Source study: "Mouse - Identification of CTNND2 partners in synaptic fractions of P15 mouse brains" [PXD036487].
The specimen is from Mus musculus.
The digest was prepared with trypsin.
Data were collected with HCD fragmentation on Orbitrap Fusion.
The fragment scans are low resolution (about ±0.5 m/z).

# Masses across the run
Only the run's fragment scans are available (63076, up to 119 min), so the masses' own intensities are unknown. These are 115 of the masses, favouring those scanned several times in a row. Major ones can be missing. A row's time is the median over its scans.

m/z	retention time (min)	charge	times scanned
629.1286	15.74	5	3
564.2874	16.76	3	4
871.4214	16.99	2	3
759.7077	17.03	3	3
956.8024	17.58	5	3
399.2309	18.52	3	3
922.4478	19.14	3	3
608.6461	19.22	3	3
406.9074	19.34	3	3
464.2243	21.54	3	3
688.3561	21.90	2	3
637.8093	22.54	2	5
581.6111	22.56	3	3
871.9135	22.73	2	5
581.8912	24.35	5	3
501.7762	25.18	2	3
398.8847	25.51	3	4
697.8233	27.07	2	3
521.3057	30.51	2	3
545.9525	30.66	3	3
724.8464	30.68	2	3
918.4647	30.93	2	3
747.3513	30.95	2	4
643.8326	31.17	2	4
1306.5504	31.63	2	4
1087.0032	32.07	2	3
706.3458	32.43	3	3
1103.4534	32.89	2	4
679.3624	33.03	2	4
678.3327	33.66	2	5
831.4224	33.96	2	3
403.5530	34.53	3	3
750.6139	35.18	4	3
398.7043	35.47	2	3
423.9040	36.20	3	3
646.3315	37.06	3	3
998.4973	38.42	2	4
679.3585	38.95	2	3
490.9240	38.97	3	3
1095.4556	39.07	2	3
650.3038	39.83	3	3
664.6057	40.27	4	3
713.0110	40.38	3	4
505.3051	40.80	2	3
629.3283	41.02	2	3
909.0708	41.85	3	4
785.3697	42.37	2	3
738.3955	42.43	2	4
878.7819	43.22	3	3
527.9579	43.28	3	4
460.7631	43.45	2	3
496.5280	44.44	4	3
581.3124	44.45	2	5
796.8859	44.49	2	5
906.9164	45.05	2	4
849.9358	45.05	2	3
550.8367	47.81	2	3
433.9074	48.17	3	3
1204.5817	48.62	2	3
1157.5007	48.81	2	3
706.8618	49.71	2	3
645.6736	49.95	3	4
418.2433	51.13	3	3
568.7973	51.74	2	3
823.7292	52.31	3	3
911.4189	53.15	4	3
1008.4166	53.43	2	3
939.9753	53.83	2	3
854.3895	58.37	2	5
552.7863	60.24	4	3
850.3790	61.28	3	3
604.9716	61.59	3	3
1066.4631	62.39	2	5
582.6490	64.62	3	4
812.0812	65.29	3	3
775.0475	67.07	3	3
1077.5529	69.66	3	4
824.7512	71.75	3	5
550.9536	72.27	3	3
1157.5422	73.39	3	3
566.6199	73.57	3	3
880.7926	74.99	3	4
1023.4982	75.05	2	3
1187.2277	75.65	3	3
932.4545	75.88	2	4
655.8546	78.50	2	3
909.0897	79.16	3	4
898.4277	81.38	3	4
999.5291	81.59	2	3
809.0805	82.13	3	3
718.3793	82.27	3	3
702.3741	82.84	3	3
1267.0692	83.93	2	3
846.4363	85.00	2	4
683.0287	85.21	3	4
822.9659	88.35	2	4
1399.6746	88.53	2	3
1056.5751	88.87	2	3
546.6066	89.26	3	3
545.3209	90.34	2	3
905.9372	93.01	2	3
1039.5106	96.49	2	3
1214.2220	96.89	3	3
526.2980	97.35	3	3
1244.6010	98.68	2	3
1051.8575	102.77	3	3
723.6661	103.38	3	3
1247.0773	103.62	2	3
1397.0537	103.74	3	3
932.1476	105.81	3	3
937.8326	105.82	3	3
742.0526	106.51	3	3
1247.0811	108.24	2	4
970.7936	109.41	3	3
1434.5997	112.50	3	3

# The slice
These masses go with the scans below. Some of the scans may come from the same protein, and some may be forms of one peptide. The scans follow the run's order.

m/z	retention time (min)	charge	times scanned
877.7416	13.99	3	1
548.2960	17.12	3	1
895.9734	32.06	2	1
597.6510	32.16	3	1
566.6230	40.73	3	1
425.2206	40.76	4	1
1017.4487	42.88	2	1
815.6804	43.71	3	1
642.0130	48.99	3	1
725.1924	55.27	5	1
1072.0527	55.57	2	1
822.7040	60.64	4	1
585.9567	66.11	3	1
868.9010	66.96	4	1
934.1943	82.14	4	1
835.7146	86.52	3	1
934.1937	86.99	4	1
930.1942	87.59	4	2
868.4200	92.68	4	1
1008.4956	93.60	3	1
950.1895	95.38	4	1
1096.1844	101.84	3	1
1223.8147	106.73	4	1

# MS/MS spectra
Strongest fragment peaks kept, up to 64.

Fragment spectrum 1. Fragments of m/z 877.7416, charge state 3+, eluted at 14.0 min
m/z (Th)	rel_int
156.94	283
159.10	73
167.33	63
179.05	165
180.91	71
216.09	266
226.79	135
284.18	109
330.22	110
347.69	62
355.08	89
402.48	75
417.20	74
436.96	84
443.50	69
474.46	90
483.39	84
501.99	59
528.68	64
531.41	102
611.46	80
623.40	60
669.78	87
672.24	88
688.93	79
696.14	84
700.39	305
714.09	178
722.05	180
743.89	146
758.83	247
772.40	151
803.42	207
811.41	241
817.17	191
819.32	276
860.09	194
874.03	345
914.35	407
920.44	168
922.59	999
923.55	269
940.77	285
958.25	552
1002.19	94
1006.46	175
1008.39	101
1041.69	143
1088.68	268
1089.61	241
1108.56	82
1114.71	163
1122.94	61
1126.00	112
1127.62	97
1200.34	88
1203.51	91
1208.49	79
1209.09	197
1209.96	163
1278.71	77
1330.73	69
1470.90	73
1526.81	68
Labelled peaks: [(803.42, "y7"), (402.48, "y7(2+)"), (1088.68, "y10"), (1203.51, "y11"), (874.03, "y16(2+)"), (922.59, "y17(2+)"), (958.25, "y18(2+)"), (672.24, "y19(3+)"), (1208.49, "y23(2+)"), (216.09, "b2"), (417.20, "b4"), (700.39, "b7-NH3"), (1526.81, "b15-NH3")]
Suggested sequence: SQSNSNVAPGEKQTDPSTPQQESSK (good, 90%)

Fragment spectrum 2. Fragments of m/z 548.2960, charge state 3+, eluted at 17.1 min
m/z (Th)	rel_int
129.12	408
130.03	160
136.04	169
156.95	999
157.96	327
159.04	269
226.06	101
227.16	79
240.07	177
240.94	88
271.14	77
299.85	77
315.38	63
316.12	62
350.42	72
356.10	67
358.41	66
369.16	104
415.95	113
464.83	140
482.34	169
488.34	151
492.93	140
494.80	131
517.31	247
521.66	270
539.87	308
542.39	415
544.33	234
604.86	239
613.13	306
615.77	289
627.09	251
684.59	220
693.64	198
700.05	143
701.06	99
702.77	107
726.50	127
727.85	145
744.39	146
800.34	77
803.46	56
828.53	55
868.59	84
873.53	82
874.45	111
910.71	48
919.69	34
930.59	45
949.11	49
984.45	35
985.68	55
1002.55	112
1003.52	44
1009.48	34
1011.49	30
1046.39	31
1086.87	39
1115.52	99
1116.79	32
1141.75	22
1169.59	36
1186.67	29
Labelled peaks: [(744.39, "y6"), (873.53, "y7"), (1002.55, "y8"), (1115.52, "y9"), (1186.67, "y10"), (693.64, "y12(2+)"), (129.12, "y1-H2O"), (726.50, "y6-H2O"), (984.45, "y8-H2O"), (492.93, "y8-H2O(2+)"), (1169.59, "y10-NH3"), (684.59, "y12-H2O(2+)"), (240.07, "b2-H2O"), (369.16, "b3-NH3"), (1011.49, "b9-NH3"), (542.39, "precursor-H2O(3+)"), (1003.52, "y8 M+1")]
Suggested sequence: EKQAALEEEQARLK (good, 95%)

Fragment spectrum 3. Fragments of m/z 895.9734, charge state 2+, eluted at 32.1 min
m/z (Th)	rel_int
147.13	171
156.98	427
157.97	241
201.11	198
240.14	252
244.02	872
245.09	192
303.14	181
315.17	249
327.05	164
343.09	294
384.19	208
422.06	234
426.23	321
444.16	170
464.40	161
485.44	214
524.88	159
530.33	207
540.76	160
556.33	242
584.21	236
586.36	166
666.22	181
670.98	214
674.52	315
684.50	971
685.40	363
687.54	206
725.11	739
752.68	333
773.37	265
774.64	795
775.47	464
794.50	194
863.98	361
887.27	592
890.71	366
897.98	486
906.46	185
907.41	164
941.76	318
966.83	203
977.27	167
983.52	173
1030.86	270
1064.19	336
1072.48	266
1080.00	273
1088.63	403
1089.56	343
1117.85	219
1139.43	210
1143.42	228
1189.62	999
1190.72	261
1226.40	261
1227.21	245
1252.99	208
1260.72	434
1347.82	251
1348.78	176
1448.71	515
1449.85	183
Labelled peaks: [(147.13, "y1"), (530.33, "y4"), (684.50, "y6"), (941.76, "y8"), (1088.63, "y9"), (1189.62, "y10"), (1260.72, "y11"), (1347.82, "y12"), (674.52, "y12(2+)"), (1448.71, "y13"), (725.11, "y13(2+)"), (774.64, "y14(2+)"), (244.02, "b3"), (343.09, "b4"), (444.16, "b5"), (773.37, "b15(2+)"), (794.50, "y7-H2O"), (426.23, "b5-H2O"), (584.21, "b7-H2O"), (315.17, "a4"), (887.27, "precursor-H2O(2+)"), (685.40, "y6 M+1"), (1089.56, "y9 M+1"), (1190.72, "y10 M+1"), (1348.78, "y12 M+1"), (1449.85, "y13 M+1")]
Suggested sequence: SGVVTSATFEQPGRQVK (firm, 99%)

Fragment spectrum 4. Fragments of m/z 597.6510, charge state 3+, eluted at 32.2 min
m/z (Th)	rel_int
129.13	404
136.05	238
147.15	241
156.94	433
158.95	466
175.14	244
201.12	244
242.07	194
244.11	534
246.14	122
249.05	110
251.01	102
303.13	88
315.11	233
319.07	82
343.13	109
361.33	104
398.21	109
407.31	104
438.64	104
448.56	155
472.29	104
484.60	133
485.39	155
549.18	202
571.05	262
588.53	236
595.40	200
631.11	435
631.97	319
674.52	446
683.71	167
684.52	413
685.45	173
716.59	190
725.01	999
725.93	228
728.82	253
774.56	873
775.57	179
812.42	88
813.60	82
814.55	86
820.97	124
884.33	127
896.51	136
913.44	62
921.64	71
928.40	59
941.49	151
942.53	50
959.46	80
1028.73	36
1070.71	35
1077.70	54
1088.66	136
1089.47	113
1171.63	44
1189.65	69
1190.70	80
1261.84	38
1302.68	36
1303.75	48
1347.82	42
Same neutral mass as scan 3, at another charge and at about the same time. Recurring here: that scan's y6, y8, y9, y10, y12, y12(2+), y13(2+) and y14(2+).
Labelled peaks: [(147.15, "y1"), (246.14, "y2"), (684.52, "y6"), (812.42, "y7"), (941.49, "y8"), (1088.66, "y9"), (1189.65, "y10"), (595.40, "y10(2+)"), (631.11, "y11(2+)"), (1347.82, "y12"), (674.52, "y12(2+)"), (725.01, "y13(2+)"), (774.56, "y14(2+)"), (244.11, "b3"), (343.13, "b4"), (1261.84, "b13"), (129.13, "y1-H2O"), (1070.71, "y9-H2O"), (1171.63, "y10-H2O"), (685.45, "y6 M+1"), (942.53, "y8 M+1"), (1089.47, "y9 M+1")]
Suggested sequence: SGVVTSATFEQPGRQVK (firm, 99%)

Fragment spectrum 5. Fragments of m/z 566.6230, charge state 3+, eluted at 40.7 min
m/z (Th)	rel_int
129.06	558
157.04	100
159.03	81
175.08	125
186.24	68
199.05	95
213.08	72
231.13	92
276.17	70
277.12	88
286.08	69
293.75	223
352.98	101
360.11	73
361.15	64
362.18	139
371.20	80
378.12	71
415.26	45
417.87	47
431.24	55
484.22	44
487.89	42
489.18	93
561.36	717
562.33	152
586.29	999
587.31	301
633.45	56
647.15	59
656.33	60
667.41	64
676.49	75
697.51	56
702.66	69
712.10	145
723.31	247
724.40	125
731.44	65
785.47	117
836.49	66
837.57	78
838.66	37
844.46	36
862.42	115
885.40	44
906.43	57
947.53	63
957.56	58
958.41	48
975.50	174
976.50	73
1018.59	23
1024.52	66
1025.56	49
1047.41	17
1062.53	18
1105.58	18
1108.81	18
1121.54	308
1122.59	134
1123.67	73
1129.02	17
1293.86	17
Labelled peaks: [(175.08, "y1"), (586.29, "y5"), (293.75, "y5(2+)"), (723.31, "y6"), (362.18, "y6(2+)"), (836.49, "y7"), (484.22, "y8(2+)"), (1024.52, "y9"), (1121.54, "y10"), (561.36, "y10(2+)"), (712.10, "y13(2+)"), (785.47, "y14(2+)"), (276.17, "b2"), (731.44, "b7"), (862.42, "b8"), (975.50, "b9"), (157.04, "y1-H2O"), (415.26, "y3-NH3"), (656.33, "b6-H2O"), (844.46, "b8-H2O"), (957.56, "b9-H2O"), (489.18, "y4 or b4-NH3"), (159.03, "immonium W"), (587.31, "y5 M+1"), (724.40, "y6 M+1"), (976.50, "b9 M+1"), (1025.56, "y9 M+1"), (1122.59, "y10 M+1")]
Suggested sequence: KFETAPGMIHPGAWR (firm, 99%)

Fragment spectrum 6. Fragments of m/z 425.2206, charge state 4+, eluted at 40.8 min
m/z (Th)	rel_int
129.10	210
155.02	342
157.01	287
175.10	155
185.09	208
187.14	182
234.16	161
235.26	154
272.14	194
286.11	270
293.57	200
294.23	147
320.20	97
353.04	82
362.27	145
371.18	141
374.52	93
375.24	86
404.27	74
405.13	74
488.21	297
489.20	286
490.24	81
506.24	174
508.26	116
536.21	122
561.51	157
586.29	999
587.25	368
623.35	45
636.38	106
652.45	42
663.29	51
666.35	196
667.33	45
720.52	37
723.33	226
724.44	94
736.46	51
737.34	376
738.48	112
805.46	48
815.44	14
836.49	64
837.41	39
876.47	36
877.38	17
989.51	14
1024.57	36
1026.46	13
The same neutral mass as scan 5, at another charge and at about the same time. Recurring here: scan 5's y1, y5, y5(2+), y6, y6(2+), y7, y9 and y10(2+).
Labelled peaks: [(175.10, "y1"), (586.29, "y5"), (293.57, "y5(2+)"), (723.33, "y6"), (362.27, "y6(2+)"), (836.49, "y7"), (1024.57, "y9"), (561.51, "y10(2+)"), (374.52, "y10(3+)"), (405.13, "b3"), (506.24, "b4"), (157.01, "y1-H2O"), (488.21, "b9(2+) or b4-H2O"), (587.25, "y5 M+1"), (724.44, "y6 M+1"), (837.41, "y7 M+1")]
Suggested sequence: KFETAPGMIHPGAWR (firm, 99%)

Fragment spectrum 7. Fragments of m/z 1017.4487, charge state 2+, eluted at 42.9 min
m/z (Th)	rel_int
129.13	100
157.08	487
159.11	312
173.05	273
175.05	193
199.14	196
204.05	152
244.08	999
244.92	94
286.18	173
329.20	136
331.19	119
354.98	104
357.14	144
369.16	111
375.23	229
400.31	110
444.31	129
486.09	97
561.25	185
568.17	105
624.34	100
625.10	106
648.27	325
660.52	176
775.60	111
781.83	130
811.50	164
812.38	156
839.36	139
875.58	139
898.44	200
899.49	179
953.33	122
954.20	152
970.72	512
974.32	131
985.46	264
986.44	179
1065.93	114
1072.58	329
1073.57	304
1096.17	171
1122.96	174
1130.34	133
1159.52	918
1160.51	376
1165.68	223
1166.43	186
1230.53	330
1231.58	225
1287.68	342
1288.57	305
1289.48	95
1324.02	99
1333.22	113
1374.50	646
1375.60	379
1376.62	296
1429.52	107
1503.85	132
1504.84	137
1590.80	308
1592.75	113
Labelled peaks: [(175.05, "y1"), (375.23, "y3"), (561.25, "y5"), (648.27, "y6"), (811.50, "y7"), (898.44, "y8"), (985.46, "y9"), (1072.58, "y10"), (1159.52, "y11"), (1230.53, "y12"), (1287.68, "y13"), (1374.50, "y14"), (1590.80, "y16"), (839.36, "y17(2+)"), (173.05, "b2"), (244.08, "b3"), (357.14, "b4"), (444.31, "b5"), (157.08, "y1-H2O"), (329.20, "a4"), (986.44, "y9 M+1"), (1160.51, "y11 M+1"), (1231.58, "y12 M+1"), (1288.57, "y13 M+1"), (1375.60, "y14 M+1")]
Suggested sequence: DGALSSESGASSSSYSGESLR (firm, 99%)

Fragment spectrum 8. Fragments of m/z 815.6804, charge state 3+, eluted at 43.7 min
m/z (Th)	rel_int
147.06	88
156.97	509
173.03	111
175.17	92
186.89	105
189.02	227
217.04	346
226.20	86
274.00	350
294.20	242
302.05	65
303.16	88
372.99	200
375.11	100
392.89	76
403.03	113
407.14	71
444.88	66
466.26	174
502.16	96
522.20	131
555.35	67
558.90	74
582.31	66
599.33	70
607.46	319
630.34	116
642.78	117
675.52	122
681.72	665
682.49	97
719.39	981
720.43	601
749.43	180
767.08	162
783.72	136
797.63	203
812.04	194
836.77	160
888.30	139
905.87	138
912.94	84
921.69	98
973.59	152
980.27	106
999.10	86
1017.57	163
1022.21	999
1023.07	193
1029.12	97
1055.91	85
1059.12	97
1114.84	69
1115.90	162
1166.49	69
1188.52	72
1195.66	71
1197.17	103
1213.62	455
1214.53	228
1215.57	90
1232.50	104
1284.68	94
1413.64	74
Labelled peaks: [(175.17, "y1"), (303.16, "y2"), (466.26, "y3"), (888.30, "y7"), (444.88, "y7(2+)"), (1017.57, "y8"), (558.90, "y9(2+)"), (1213.62, "y10"), (607.46, "y10(2+)"), (1284.68, "y11"), (642.78, "y11(2+)"), (1413.64, "y12"), (973.59, "y18(2+)"), (1022.21, "y19(2+)"), (681.72, "y19(3+)"), (1114.84, "y21(2+)"), (217.04, "b2"), (274.00, "b3"), (403.03, "b4"), (1232.50, "b13"), (156.97, "y1-H2O"), (1195.66, "y10-H2O"), (189.02, "a2"), (375.11, "a4"), (912.94, "b19-H2O(2+) or y17-H2O(2+)"), (921.69, "b19(2+) or y17(2+)"), (1214.53, "y10 M+1")]
Suggested sequence: SEGEPCGDEGAEAPVEGDIHYQR (firm, 99%)

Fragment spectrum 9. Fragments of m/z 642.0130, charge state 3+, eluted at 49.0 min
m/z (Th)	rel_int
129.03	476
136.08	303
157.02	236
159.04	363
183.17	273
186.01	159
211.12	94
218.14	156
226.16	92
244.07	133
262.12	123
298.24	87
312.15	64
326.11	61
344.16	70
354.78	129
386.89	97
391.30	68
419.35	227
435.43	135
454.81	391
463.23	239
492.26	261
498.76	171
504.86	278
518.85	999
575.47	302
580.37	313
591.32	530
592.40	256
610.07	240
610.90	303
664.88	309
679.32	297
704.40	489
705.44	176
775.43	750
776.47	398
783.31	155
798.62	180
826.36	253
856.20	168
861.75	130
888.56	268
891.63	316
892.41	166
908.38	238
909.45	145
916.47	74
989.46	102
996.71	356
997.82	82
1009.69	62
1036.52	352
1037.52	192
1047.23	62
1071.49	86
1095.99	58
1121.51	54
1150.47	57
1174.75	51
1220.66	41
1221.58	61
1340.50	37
Labelled peaks: [(262.12, "y2"), (391.30, "y3"), (492.26, "y4"), (591.32, "y5"), (704.40, "y6"), (775.43, "y7"), (888.56, "y8"), (580.37, "y15(3+)"), (298.24, "b5(2+)"), (354.78, "b6(2+)"), (419.35, "b7(2+)"), (908.38, "b8"), (454.81, "b8(2+)"), (1036.52, "b9"), (518.85, "b9(2+)"), (575.47, "b10(2+)"), (1220.66, "b11"), (610.90, "b11(2+)"), (244.07, "y2-H2O"), (463.23, "b4-NH3"), (159.04, "a2"), (592.40, "y5 M+1"), (705.44, "y6 M+1"), (776.47, "y7 M+1"), (909.45, "b8 M+1"), (1037.52, "b9 M+1")]
Suggested sequence: SVHRDLEAQIAIVTESR (firm, 99%)

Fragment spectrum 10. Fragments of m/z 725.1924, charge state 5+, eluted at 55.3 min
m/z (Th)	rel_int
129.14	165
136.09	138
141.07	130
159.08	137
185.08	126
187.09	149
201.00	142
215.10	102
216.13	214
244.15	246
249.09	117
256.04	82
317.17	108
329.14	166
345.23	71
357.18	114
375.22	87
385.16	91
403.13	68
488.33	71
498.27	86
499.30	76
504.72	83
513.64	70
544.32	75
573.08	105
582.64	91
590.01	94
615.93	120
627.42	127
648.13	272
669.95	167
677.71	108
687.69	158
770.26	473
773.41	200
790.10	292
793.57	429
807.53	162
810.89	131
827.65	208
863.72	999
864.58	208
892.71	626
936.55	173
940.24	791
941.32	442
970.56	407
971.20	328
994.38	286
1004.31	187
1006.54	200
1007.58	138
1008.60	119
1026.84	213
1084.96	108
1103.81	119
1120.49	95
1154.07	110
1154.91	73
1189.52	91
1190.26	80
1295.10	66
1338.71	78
Labelled peaks: [(488.33, "y4"), (940.24, "y16(2+)"), (1004.31, "y17(2+)"), (669.95, "y17(3+)"), (1103.81, "y19(2+)"), (1154.07, "y20(2+)"), (770.26, "y20(3+)"), (1189.52, "y21(2+)"), (793.57, "y21(3+)"), (1295.10, "y23(2+)"), (863.72, "y23(3+)"), (1338.71, "y24(2+)"), (892.71, "y24(3+)"), (970.56, "y26(3+)"), (994.38, "y27(3+)"), (1026.84, "y28(3+)"), (216.13, "b2"), (317.17, "b3"), (544.32, "b5")]
Suggested sequence: SQTLNPASFSPLATQAKPEKPSTLQRPQETVIR picked at isotope +1 (tentative, 55%); alternatively SQTLNPASFSPLATQAKPEKPSTLQ[+0.9840]RPQETVIR (speculative, 15%); alternatively SQTLNPASFSPLATQAKPEKPSTLQRPQ[+0.9840]ETVIR (speculative, 10%)

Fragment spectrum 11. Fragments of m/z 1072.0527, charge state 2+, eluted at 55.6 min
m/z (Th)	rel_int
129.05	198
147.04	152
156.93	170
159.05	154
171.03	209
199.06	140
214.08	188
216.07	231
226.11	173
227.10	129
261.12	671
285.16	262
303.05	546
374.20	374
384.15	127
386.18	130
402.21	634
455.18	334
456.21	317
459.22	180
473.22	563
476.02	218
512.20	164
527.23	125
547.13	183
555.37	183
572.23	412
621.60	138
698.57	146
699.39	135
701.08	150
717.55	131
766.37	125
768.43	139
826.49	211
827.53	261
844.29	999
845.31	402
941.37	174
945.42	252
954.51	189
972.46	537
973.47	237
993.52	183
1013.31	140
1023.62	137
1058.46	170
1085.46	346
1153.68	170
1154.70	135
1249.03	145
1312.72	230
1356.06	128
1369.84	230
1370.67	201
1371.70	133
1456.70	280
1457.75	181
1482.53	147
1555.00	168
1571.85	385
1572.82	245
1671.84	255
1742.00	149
Labelled peaks: [(147.04, "y1"), (261.12, "y2"), (547.13, "y5"), (844.29, "y8"), (972.46, "y9"), (1085.46, "y10"), (1312.72, "y13"), (1369.84, "y14"), (1456.70, "y15"), (1571.85, "y16"), (1742.00, "y18"), (303.05, "b3"), (402.21, "b4"), (473.22, "b5"), (572.23, "b6"), (945.42, "b11"), (1058.46, "b12"), (129.05, "y1-H2O"), (459.22, "y4-NH3"), (954.51, "y9-H2O"), (171.03, "b2-H2O"), (285.16, "b3-H2O"), (384.15, "b4-H2O"), (455.18, "b5-H2O"), (555.37, "b6-NH3"), (374.20, "a4"), (845.31, "y8 M+1"), (973.47, "y9 M+1"), (1370.67, "y14 M+1"), (1457.75, "y15 M+1"), (1572.82, "y16 M+1")]
Suggested sequence: STNVAVDSGGGLLKPTVASQNQ (firm, 99%)

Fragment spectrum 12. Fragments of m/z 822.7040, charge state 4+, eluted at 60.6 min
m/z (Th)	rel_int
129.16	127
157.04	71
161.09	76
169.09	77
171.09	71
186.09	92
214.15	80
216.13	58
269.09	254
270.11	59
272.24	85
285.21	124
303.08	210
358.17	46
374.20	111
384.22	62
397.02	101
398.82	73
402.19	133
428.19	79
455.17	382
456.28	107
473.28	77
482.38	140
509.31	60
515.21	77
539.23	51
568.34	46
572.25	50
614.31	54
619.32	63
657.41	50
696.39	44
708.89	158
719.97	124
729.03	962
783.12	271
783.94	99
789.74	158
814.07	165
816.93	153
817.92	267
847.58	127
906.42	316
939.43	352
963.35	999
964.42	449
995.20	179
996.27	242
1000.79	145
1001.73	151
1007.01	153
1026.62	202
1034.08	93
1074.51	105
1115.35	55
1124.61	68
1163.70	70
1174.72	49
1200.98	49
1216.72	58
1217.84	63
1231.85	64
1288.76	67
Compared with scan 11, this peptide measures about 1144.70 Da heavier. The peaks in common include scan 11's b3, b4 and b6.
Labelled peaks: [(358.17, "y3"), (455.17, "y4"), (568.34, "y5"), (696.39, "y6"), (963.35, "y9"), (482.38, "y9(2+)"), (1163.70, "y11"), (995.20, "y19(2+)"), (1200.98, "y23(2+)"), (906.42, "y27(3+)"), (939.43, "y28(3+)"), (996.27, "y30(3+)"), (1034.08, "y31(3+)"), (303.08, "b3"), (402.19, "b4"), (572.25, "b6"), (129.16, "y1-H2O"), (171.09, "b2-H2O"), (161.09, "a2"), (374.20, "a4"), (456.28, "y4 M+1"), (964.42, "y9 M+1")]
Suggested sequence: STNVAVDSGGGLLKPTVASQNQSLPVAKLPPNK (firm, 99%)

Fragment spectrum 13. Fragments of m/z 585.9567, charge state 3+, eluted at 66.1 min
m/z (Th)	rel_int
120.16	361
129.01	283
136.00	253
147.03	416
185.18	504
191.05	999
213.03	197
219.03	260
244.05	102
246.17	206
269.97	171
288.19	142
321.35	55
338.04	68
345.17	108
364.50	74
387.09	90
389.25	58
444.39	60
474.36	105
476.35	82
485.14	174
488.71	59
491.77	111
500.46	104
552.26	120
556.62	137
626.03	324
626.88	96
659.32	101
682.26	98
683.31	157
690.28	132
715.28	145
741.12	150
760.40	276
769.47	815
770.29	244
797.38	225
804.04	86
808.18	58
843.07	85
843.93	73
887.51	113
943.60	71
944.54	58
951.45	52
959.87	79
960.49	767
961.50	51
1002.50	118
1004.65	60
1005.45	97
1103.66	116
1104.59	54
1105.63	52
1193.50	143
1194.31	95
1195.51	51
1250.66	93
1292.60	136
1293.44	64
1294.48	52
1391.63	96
Labelled peaks: [(147.03, "y1"), (246.17, "y2"), (345.17, "y3"), (474.36, "y4"), (887.51, "y7"), (444.39, "y7(2+)"), (1002.50, "y8"), (1103.66, "y9"), (552.26, "y9(2+)"), (1250.66, "y10"), (626.03, "y10(2+)"), (690.28, "y11(2+)"), (741.12, "y12(2+)"), (769.47, "y13(2+)"), (843.07, "y14(2+)"), (219.03, "b2"), (129.01, "y1-H2O"), (760.40, "y13-H2O(2+)"), (191.05, "a2"), (120.16, "immonium F"), (136.00, "immonium Y"), (1104.59, "y9 M+1")]
Suggested sequence: AFGTEFTDHYIEVVK (firm, 99%)

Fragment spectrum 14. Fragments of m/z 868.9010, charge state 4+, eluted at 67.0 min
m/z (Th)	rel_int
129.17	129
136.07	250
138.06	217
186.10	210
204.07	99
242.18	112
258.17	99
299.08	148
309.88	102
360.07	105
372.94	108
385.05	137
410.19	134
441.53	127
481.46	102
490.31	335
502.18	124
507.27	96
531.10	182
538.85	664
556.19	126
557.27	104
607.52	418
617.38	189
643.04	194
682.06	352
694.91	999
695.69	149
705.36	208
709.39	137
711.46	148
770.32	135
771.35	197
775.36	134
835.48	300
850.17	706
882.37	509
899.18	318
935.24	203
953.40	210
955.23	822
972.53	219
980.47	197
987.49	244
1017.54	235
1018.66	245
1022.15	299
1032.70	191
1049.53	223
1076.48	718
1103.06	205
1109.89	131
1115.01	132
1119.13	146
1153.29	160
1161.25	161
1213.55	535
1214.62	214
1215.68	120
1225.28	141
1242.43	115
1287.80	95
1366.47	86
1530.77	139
Labelled peaks: [(1017.54, "y8"), (1213.55, "y10"), (607.52, "y10(2+)"), (643.04, "y11(2+)"), (771.35, "y14(2+)"), (1022.15, "y19(2+)"), (682.06, "y19(3+)"), (1115.01, "y21(2+)"), (186.10, "b2"), (299.08, "b3"), (899.18, "b8"), (410.19, "b4-NH3"), (882.37, "b8-NH3"), (136.07, "immonium Y"), (1214.62, "y10 M+1")]
Suggested sequence: QGLQMDILKSEGEPCGDEGAEAPVEGDIHYQR picked at isotope +1 (good, 90%)

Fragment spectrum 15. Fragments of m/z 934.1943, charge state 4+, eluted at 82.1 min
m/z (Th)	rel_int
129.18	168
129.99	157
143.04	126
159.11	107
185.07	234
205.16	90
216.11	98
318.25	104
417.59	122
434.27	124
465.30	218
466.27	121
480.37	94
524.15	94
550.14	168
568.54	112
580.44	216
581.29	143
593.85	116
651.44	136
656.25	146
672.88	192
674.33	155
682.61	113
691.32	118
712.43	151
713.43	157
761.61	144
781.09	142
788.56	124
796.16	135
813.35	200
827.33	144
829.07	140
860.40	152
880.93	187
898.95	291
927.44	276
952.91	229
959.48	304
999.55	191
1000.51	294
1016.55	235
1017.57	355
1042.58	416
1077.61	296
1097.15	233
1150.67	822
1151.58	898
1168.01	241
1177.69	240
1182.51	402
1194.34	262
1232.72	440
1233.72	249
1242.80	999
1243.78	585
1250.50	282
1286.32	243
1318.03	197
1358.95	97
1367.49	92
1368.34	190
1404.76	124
Labelled peaks: [(318.25, "y3"), (465.30, "y4"), (651.44, "y6"), (927.44, "y8"), (1042.58, "y9"), (1150.67, "y22(2+)"), (1194.34, "y23(2+)"), (1242.80, "y24(2+)"), (829.07, "y24(3+)"), (1286.32, "y25(2+)"), (713.43, "b6"), (860.40, "b7"), (959.48, "b8"), (480.37, "b8(2+)"), (1016.55, "b9"), (1250.50, "b11"), (674.33, "b12(2+)"), (129.18, "y1-H2O"), (1232.72, "b11-H2O"), (1233.72, "b11-H2O M+1")]
Suggested sequence: TPTHEM[+15.9949]FVGFSPSPVAQPHSSAGLNVDFESVFGNK (good, 90%)

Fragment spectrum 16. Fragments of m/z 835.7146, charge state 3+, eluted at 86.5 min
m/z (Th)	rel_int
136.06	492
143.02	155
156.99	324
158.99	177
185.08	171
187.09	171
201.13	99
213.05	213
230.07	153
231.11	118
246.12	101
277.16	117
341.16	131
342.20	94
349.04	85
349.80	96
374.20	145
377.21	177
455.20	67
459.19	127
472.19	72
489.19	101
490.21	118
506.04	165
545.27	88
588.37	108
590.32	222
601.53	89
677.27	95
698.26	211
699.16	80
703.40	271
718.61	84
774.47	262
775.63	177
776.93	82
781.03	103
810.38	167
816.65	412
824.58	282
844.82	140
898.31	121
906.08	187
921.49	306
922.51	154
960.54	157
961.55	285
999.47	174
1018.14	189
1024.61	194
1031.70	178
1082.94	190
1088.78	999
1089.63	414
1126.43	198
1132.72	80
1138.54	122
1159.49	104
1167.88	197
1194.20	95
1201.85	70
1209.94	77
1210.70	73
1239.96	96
Labelled peaks: [(459.19, "y4"), (590.32, "y5"), (703.40, "y6"), (774.47, "y7"), (921.49, "y8"), (824.58, "y14(2+)"), (906.08, "y15(2+)"), (999.47, "y16(2+)"), (156.99, "y1-H2O"), (213.05, "b2-H2O"), (677.27, "b5-H2O"), (136.06, "immonium Y"), (158.99, "immonium W"), (922.51, "y8 M+1")]
Suggested sequence: ETYDWYPNHNTYFALMGNLR (firm, 99%)

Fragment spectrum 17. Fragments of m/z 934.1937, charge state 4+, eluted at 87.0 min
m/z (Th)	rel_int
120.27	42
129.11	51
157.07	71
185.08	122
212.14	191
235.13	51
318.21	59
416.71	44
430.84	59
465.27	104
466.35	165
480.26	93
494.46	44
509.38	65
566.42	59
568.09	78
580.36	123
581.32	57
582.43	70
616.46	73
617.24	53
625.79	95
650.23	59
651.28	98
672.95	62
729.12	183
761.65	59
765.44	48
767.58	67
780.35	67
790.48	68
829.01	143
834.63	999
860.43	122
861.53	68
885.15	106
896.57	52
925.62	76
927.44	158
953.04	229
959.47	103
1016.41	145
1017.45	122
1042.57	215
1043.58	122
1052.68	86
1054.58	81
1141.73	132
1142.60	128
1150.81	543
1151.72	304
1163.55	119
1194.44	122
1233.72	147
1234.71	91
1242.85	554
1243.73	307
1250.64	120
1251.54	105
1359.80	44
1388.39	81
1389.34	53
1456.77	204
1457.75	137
The same precursor as scan 15, but 5 min later. Recurring here: scan 15's y4, y6, y8, y9, y22(2+), y23(2+), y24(2+) and y24(3+).
Labelled peaks: [(318.21, "y3"), (465.27, "y4"), (651.28, "y6"), (780.35, "y7"), (927.44, "y8"), (1042.57, "y9"), (1141.73, "y10"), (953.04, "y18(2+)"), (1052.68, "y20(2+)"), (1150.81, "y22(2+)"), (767.58, "y22(3+)"), (1194.44, "y23(2+)"), (1242.85, "y24(2+)"), (829.01, "y24(3+)"), (1359.80, "y26(2+)"), (1388.39, "y27(2+)"), (566.42, "b5"), (860.43, "b7"), (430.84, "b7(2+)"), (959.47, "b8"), (480.26, "b8(2+)"), (1016.41, "b9"), (1163.55, "b10"), (582.43, "b10(2+)"), (1250.64, "b11"), (625.79, "b11(2+)"), (129.11, "y1-H2O"), (120.27, "immonium F"), (861.53, "b7 M+1"), (1043.58, "y9 M+1"), (1251.54, "b11 M+1")]
Suggested sequence: TPTHEM[+15.9949]FVGFSPSPVAQPHSSAGLNVDFESVFGNK (firm, 99%)

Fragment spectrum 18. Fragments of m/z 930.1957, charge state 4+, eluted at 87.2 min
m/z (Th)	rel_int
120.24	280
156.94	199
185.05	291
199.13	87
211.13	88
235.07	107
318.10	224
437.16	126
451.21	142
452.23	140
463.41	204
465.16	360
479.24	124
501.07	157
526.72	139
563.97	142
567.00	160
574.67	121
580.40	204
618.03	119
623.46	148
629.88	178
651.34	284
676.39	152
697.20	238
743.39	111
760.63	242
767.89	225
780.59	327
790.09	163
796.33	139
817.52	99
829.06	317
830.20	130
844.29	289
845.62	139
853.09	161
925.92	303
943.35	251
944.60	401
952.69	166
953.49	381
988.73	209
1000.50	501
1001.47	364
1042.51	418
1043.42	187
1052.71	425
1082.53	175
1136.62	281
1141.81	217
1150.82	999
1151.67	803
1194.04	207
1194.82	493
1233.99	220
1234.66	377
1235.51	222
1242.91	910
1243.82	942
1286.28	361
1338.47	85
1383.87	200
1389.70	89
Against scan 17, this peptide measures about 15.99 Da lighter. The peaks in common include scan 17's y6, y7, y9, y20(2+), y22(2+), y23(2+), y24(2+) and y24(3+). Shifted by that mass, divided by the ion's charge: that scan's b7 to 844.29, b8 to 943.35, b9 to 1000.50, b11 to 1234.66, b11(2+) to 618.03.
Labelled peaks: [(318.10, "y3"), (465.16, "y4"), (651.34, "y6"), (780.59, "y7"), (1042.51, "y9"), (1052.71, "y20(2+)"), (1150.82, "y22(2+)"), (1194.04, "y23(2+)"), (1242.91, "y24(2+)"), (829.06, "y24(3+)"), (1286.28, "y25(2+)"), (199.13, "b2"), (437.16, "b4"), (697.20, "b6"), (844.29, "b7"), (943.35, "b8"), (1000.50, "b9"), (501.07, "b9(2+)"), (1234.66, "b11"), (618.03, "b11(2+)"), (1338.47, "b26(2+)"), (120.24, "immonium F"), (1001.47, "b9 M+1"), (1043.42, "y9 M+1"), (1235.51, "b11 M+1")]
Suggested sequence: TPTHEMFVGFSPSPVAQPHSSAGLNVDFESVFGNK (firm, 99%)

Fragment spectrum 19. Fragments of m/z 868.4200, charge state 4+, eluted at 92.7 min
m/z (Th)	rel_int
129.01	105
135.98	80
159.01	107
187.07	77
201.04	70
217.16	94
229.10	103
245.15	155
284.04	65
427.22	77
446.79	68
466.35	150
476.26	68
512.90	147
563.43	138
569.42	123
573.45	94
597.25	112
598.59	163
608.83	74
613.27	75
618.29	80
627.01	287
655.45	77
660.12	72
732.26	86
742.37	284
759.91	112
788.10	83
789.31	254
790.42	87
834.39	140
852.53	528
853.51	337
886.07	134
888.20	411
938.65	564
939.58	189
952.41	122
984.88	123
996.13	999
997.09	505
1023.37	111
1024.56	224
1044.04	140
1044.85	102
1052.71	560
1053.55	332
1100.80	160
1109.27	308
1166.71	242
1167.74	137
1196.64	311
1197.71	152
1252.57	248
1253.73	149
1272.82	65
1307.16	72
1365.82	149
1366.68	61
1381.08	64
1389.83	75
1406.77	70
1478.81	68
Labelled peaks: [(597.25, "y4"), (660.12, "y10(2+)"), (759.91, "y12(2+)"), (852.53, "y14(2+)"), (888.20, "y15(2+)"), (938.65, "y16(2+)"), (996.13, "y17(2+)"), (1052.71, "y18(2+)"), (1109.27, "y19(2+)"), (1166.71, "y20(2+)"), (613.27, "b5"), (742.37, "b6"), (1024.56, "b9"), (512.90, "b9(2+)"), (569.42, "b10(2+)"), (1252.57, "b11"), (627.01, "b11(2+)"), (1365.82, "b12"), (1478.81, "b13"), (135.98, "immonium Y"), (1253.73, "b11 M+1"), (1366.68, "b12 M+1")]
Suggested sequence: IRIDDEPANLDILDTAGQAEFTAMRDQYMR picked at isotope +2 (firm, 99%)

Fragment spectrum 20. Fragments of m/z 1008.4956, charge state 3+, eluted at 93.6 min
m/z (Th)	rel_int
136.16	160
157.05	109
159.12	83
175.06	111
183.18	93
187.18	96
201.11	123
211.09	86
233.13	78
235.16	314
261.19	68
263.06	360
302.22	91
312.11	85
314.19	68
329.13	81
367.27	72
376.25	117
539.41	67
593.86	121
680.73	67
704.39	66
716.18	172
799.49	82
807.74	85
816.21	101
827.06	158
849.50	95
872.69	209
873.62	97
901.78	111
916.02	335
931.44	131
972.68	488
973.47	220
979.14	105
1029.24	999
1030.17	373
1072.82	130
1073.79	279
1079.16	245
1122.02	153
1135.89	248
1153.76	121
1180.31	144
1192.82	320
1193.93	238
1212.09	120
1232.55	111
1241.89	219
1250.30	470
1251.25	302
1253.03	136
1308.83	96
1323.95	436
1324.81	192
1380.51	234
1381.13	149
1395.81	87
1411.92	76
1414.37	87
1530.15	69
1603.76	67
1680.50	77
Labelled peaks: [(175.06, "y1"), (593.86, "y9(2+)"), (539.41, "y13(3+)"), (872.69, "y15(2+)"), (916.02, "y16(2+)"), (972.68, "y17(2+)"), (1029.24, "y18(2+)"), (1135.89, "y20(2+)"), (1192.82, "y21(2+)"), (1250.30, "y22(2+)"), (1323.95, "y23(2+)"), (1380.51, "y24(2+)"), (263.06, "b2"), (376.25, "b3"), (157.05, "y1-H2O"), (799.49, "y13-H2O(2+)"), (849.50, "b7-NH3"), (235.16, "a2"), (136.16, "immonium Y")]
Suggested sequence: VYLFDNNVILSGANLSDSYFTNRQDR picked at isotope +2 (fair, 80%)

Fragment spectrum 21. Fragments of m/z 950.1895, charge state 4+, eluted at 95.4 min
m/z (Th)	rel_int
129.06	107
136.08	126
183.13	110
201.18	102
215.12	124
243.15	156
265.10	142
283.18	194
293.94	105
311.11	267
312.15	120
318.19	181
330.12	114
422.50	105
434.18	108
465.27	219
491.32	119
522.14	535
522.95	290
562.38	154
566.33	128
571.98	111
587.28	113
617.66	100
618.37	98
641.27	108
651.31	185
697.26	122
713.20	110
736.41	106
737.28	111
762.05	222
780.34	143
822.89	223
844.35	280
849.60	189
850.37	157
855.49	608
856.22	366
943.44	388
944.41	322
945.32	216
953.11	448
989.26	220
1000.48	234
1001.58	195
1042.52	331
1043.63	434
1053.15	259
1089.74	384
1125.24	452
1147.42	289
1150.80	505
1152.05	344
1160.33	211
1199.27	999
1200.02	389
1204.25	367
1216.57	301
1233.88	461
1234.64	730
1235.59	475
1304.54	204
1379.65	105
Labelled peaks: [(318.19, "y3"), (465.27, "y4"), (651.31, "y6"), (780.34, "y7"), (1042.52, "y9"), (953.11, "y18(2+)"), (1150.80, "y22(2+)"), (855.49, "y24(3+)"), (566.33, "b5"), (697.26, "b6"), (844.35, "b7"), (943.44, "b8"), (1000.48, "b9"), (129.06, "y1-H2O"), (243.15, "y2-H2O"), (1216.57, "b11-H2O"), (1147.42, "b10 or b33-H3PO4(3+)"), (1233.88, "y23(2+) or y24-H3PO4(2+)")]
Suggested sequence: TPTHEMFVGFSPS[+79.9663]PVAQPHSSAGLNVDFESVFGNK (tentative, 50%); alternatively TPTHEMFVGFSPSPVAQPHSS[+79.9663]AGLNVDFESVFGNK (speculative, 10%); alternatively TPTHEMFVGFSPSPVAQPHS[+79.9663]SAGLNVDFESVFGNK (speculative, 10%); alternatively TPTHEMFVGFS[+79.9663]PSPVAQPHSSAGLNVDFESVFGNK (speculative, 5%)
Same sequence; the site is what is uncertain.

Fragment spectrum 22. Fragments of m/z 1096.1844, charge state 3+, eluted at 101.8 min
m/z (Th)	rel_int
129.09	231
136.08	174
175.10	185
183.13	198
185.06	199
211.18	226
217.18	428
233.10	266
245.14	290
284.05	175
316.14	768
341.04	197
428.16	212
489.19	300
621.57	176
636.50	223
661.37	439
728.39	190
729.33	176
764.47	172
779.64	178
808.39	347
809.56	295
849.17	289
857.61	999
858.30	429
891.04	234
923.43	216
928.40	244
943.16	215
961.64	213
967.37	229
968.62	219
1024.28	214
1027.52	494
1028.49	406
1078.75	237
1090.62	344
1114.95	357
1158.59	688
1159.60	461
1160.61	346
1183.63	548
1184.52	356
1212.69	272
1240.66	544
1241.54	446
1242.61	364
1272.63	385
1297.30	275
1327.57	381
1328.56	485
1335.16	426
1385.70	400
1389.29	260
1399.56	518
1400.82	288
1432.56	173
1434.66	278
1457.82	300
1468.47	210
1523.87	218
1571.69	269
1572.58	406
Labelled peaks: [(175.10, "y1"), (661.37, "y7"), (808.39, "y8"), (923.43, "y9"), (1183.63, "y11"), (1240.66, "y12"), (1327.57, "y13"), (857.61, "y17(2+)"), (1328.56, "y26(2+)"), (1432.56, "y28(2+)"), (211.18, "b4(2+)"), (728.39, "b7"), (928.40, "b9"), (1027.52, "b10"), (1158.59, "b11"), (636.50, "b12(2+)"), (1090.62, "b22-H2O(2+)"), (136.08, "immonium Y"), (1028.49, "b10 M+1"), (1159.60, "b11 M+1"), (1184.52, "y11 M+1"), (1241.54, "y12 M+1")]
Suggested sequence: AFSDAHVEAVMILGEPFAASGPYDFGAGETAR picked at isotope +3 (firm, 99%)

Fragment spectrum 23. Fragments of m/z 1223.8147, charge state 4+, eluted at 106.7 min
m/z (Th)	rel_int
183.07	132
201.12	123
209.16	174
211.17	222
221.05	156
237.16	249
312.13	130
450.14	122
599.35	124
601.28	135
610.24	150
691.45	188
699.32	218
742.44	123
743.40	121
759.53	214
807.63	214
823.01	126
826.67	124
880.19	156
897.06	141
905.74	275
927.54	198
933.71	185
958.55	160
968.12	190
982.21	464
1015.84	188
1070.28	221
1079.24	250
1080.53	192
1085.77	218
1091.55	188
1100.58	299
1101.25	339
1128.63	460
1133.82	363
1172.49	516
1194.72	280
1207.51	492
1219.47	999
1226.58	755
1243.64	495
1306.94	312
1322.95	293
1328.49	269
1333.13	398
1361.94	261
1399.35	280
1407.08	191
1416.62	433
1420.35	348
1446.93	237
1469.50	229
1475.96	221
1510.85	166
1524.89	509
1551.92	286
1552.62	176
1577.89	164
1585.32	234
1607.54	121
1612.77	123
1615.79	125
Labelled peaks: nothing assigned
Suggested sequence: unidentified

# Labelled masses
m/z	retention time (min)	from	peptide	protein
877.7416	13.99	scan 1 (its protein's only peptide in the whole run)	SQSNSNVAPGEKQTDPSTPQQESSK	Cdk13 (rests on one peptide)
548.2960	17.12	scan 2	EKQAALEEEQARLK	Picalm
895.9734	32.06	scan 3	SGVVTSATFEQPGRQVK	Pgs1
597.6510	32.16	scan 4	SGVVTSATFEQPGRQVK	Pgs1
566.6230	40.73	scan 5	KFETAPGMIHPGAWR	Ubap2l
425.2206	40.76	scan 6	KFETAPGMIHPGAWR	Ubap2l
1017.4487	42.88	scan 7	DGALSSESGASSSSYSGESLR	Ccdc177
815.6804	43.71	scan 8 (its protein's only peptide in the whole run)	SEGEPCGDEGAEAPVEGDIHYQR	Slc32a1 (rests on one peptide)
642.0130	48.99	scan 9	SVHRDLEAQIAIVTESR	Pgs1
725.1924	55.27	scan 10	SQTLNPASFSPLATQAKPEKPSTLQRPQETVIR picked at isotope +1 (uncertain)	Afdn, if the peptide is right
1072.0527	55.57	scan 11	STNVAVDSGGGLLKPTVASQNQ	a variant or close relative of Picalm
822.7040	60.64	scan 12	STNVAVDSGGGLLKPTVASQNQSLPVAKLPPNK	a variant or close relative of Picalm
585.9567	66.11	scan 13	AFGTEFTDHYIEVVK	Coq8b
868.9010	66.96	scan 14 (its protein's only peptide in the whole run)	QGLQMDILKSEGEPCGDEGAEAPVEGDIHYQR picked at isotope +1	Slc32a1 (rests on one peptide)
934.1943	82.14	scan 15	TPTHEM[+15.9949]FVGFSPSPVAQPHSSAGLNVDFESVFGNK	Picalm
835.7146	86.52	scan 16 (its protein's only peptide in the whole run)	ETYDWYPNHNTYFALMGNLR	Mrps33 (rests on one peptide)
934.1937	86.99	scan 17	TPTHEM[+15.9949]FVGFSPSPVAQPHSSAGLNVDFESVFGNK	Picalm
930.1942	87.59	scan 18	TPTHEMFVGFSPSPVAQPHSSAGLNVDFESVFGNK	Picalm
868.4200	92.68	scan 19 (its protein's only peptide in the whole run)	IRIDDEPANLDILDTAGQAEFTAMRDQYMR picked at isotope +2	Rit1 (rests on one peptide)
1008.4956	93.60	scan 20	VYLFDNNVILSGANLSDSYFTNRQDR picked at isotope +2 (uncertain)	Pgs1, if the peptide is right
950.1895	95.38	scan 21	TPTHEMFVGFSPS[+79.9663]PVAQPHSSAGLNVDFESVFGNK (only a guess)	Picalm, if the peptide is right
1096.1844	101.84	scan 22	AFSDAHVEAVMILGEPFAASGPYDFGAGETAR picked at isotope +3	Coq8b
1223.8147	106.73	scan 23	no label	-

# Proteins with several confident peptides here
- Scans 2, 11, 12, 15, 17 and 18: 4 peptides of Phosphatidylinositol-binding clathrin assembly protein (Picalm, Q7M6Y3) or of its close relatives. Scan 21 may belong here too.
- Scans 3, 4 and 9: 2 peptides of CDP-diacylglycerol--glycerol-3-phosphate 3-phosphatidyltransferase, mitochondrial (Pgs1, Q8BHF7). These scans cover residues 490-506 and 523-539 of its 553 residues. Scan 20 may belong here too.
- Scans 8 and 14: 2 peptides of Vesicular inhibitory amino acid transporter (Slc32a1, O35633). These scans cover residues 56-87 of its 525 residues.
- Scans 13 and 22: 2 peptides of Atypical kinase COQ8B, mitochondrial (Coq8b, Q566J8). These scans cover residues 393-407 and 434-465 of its 533 residues.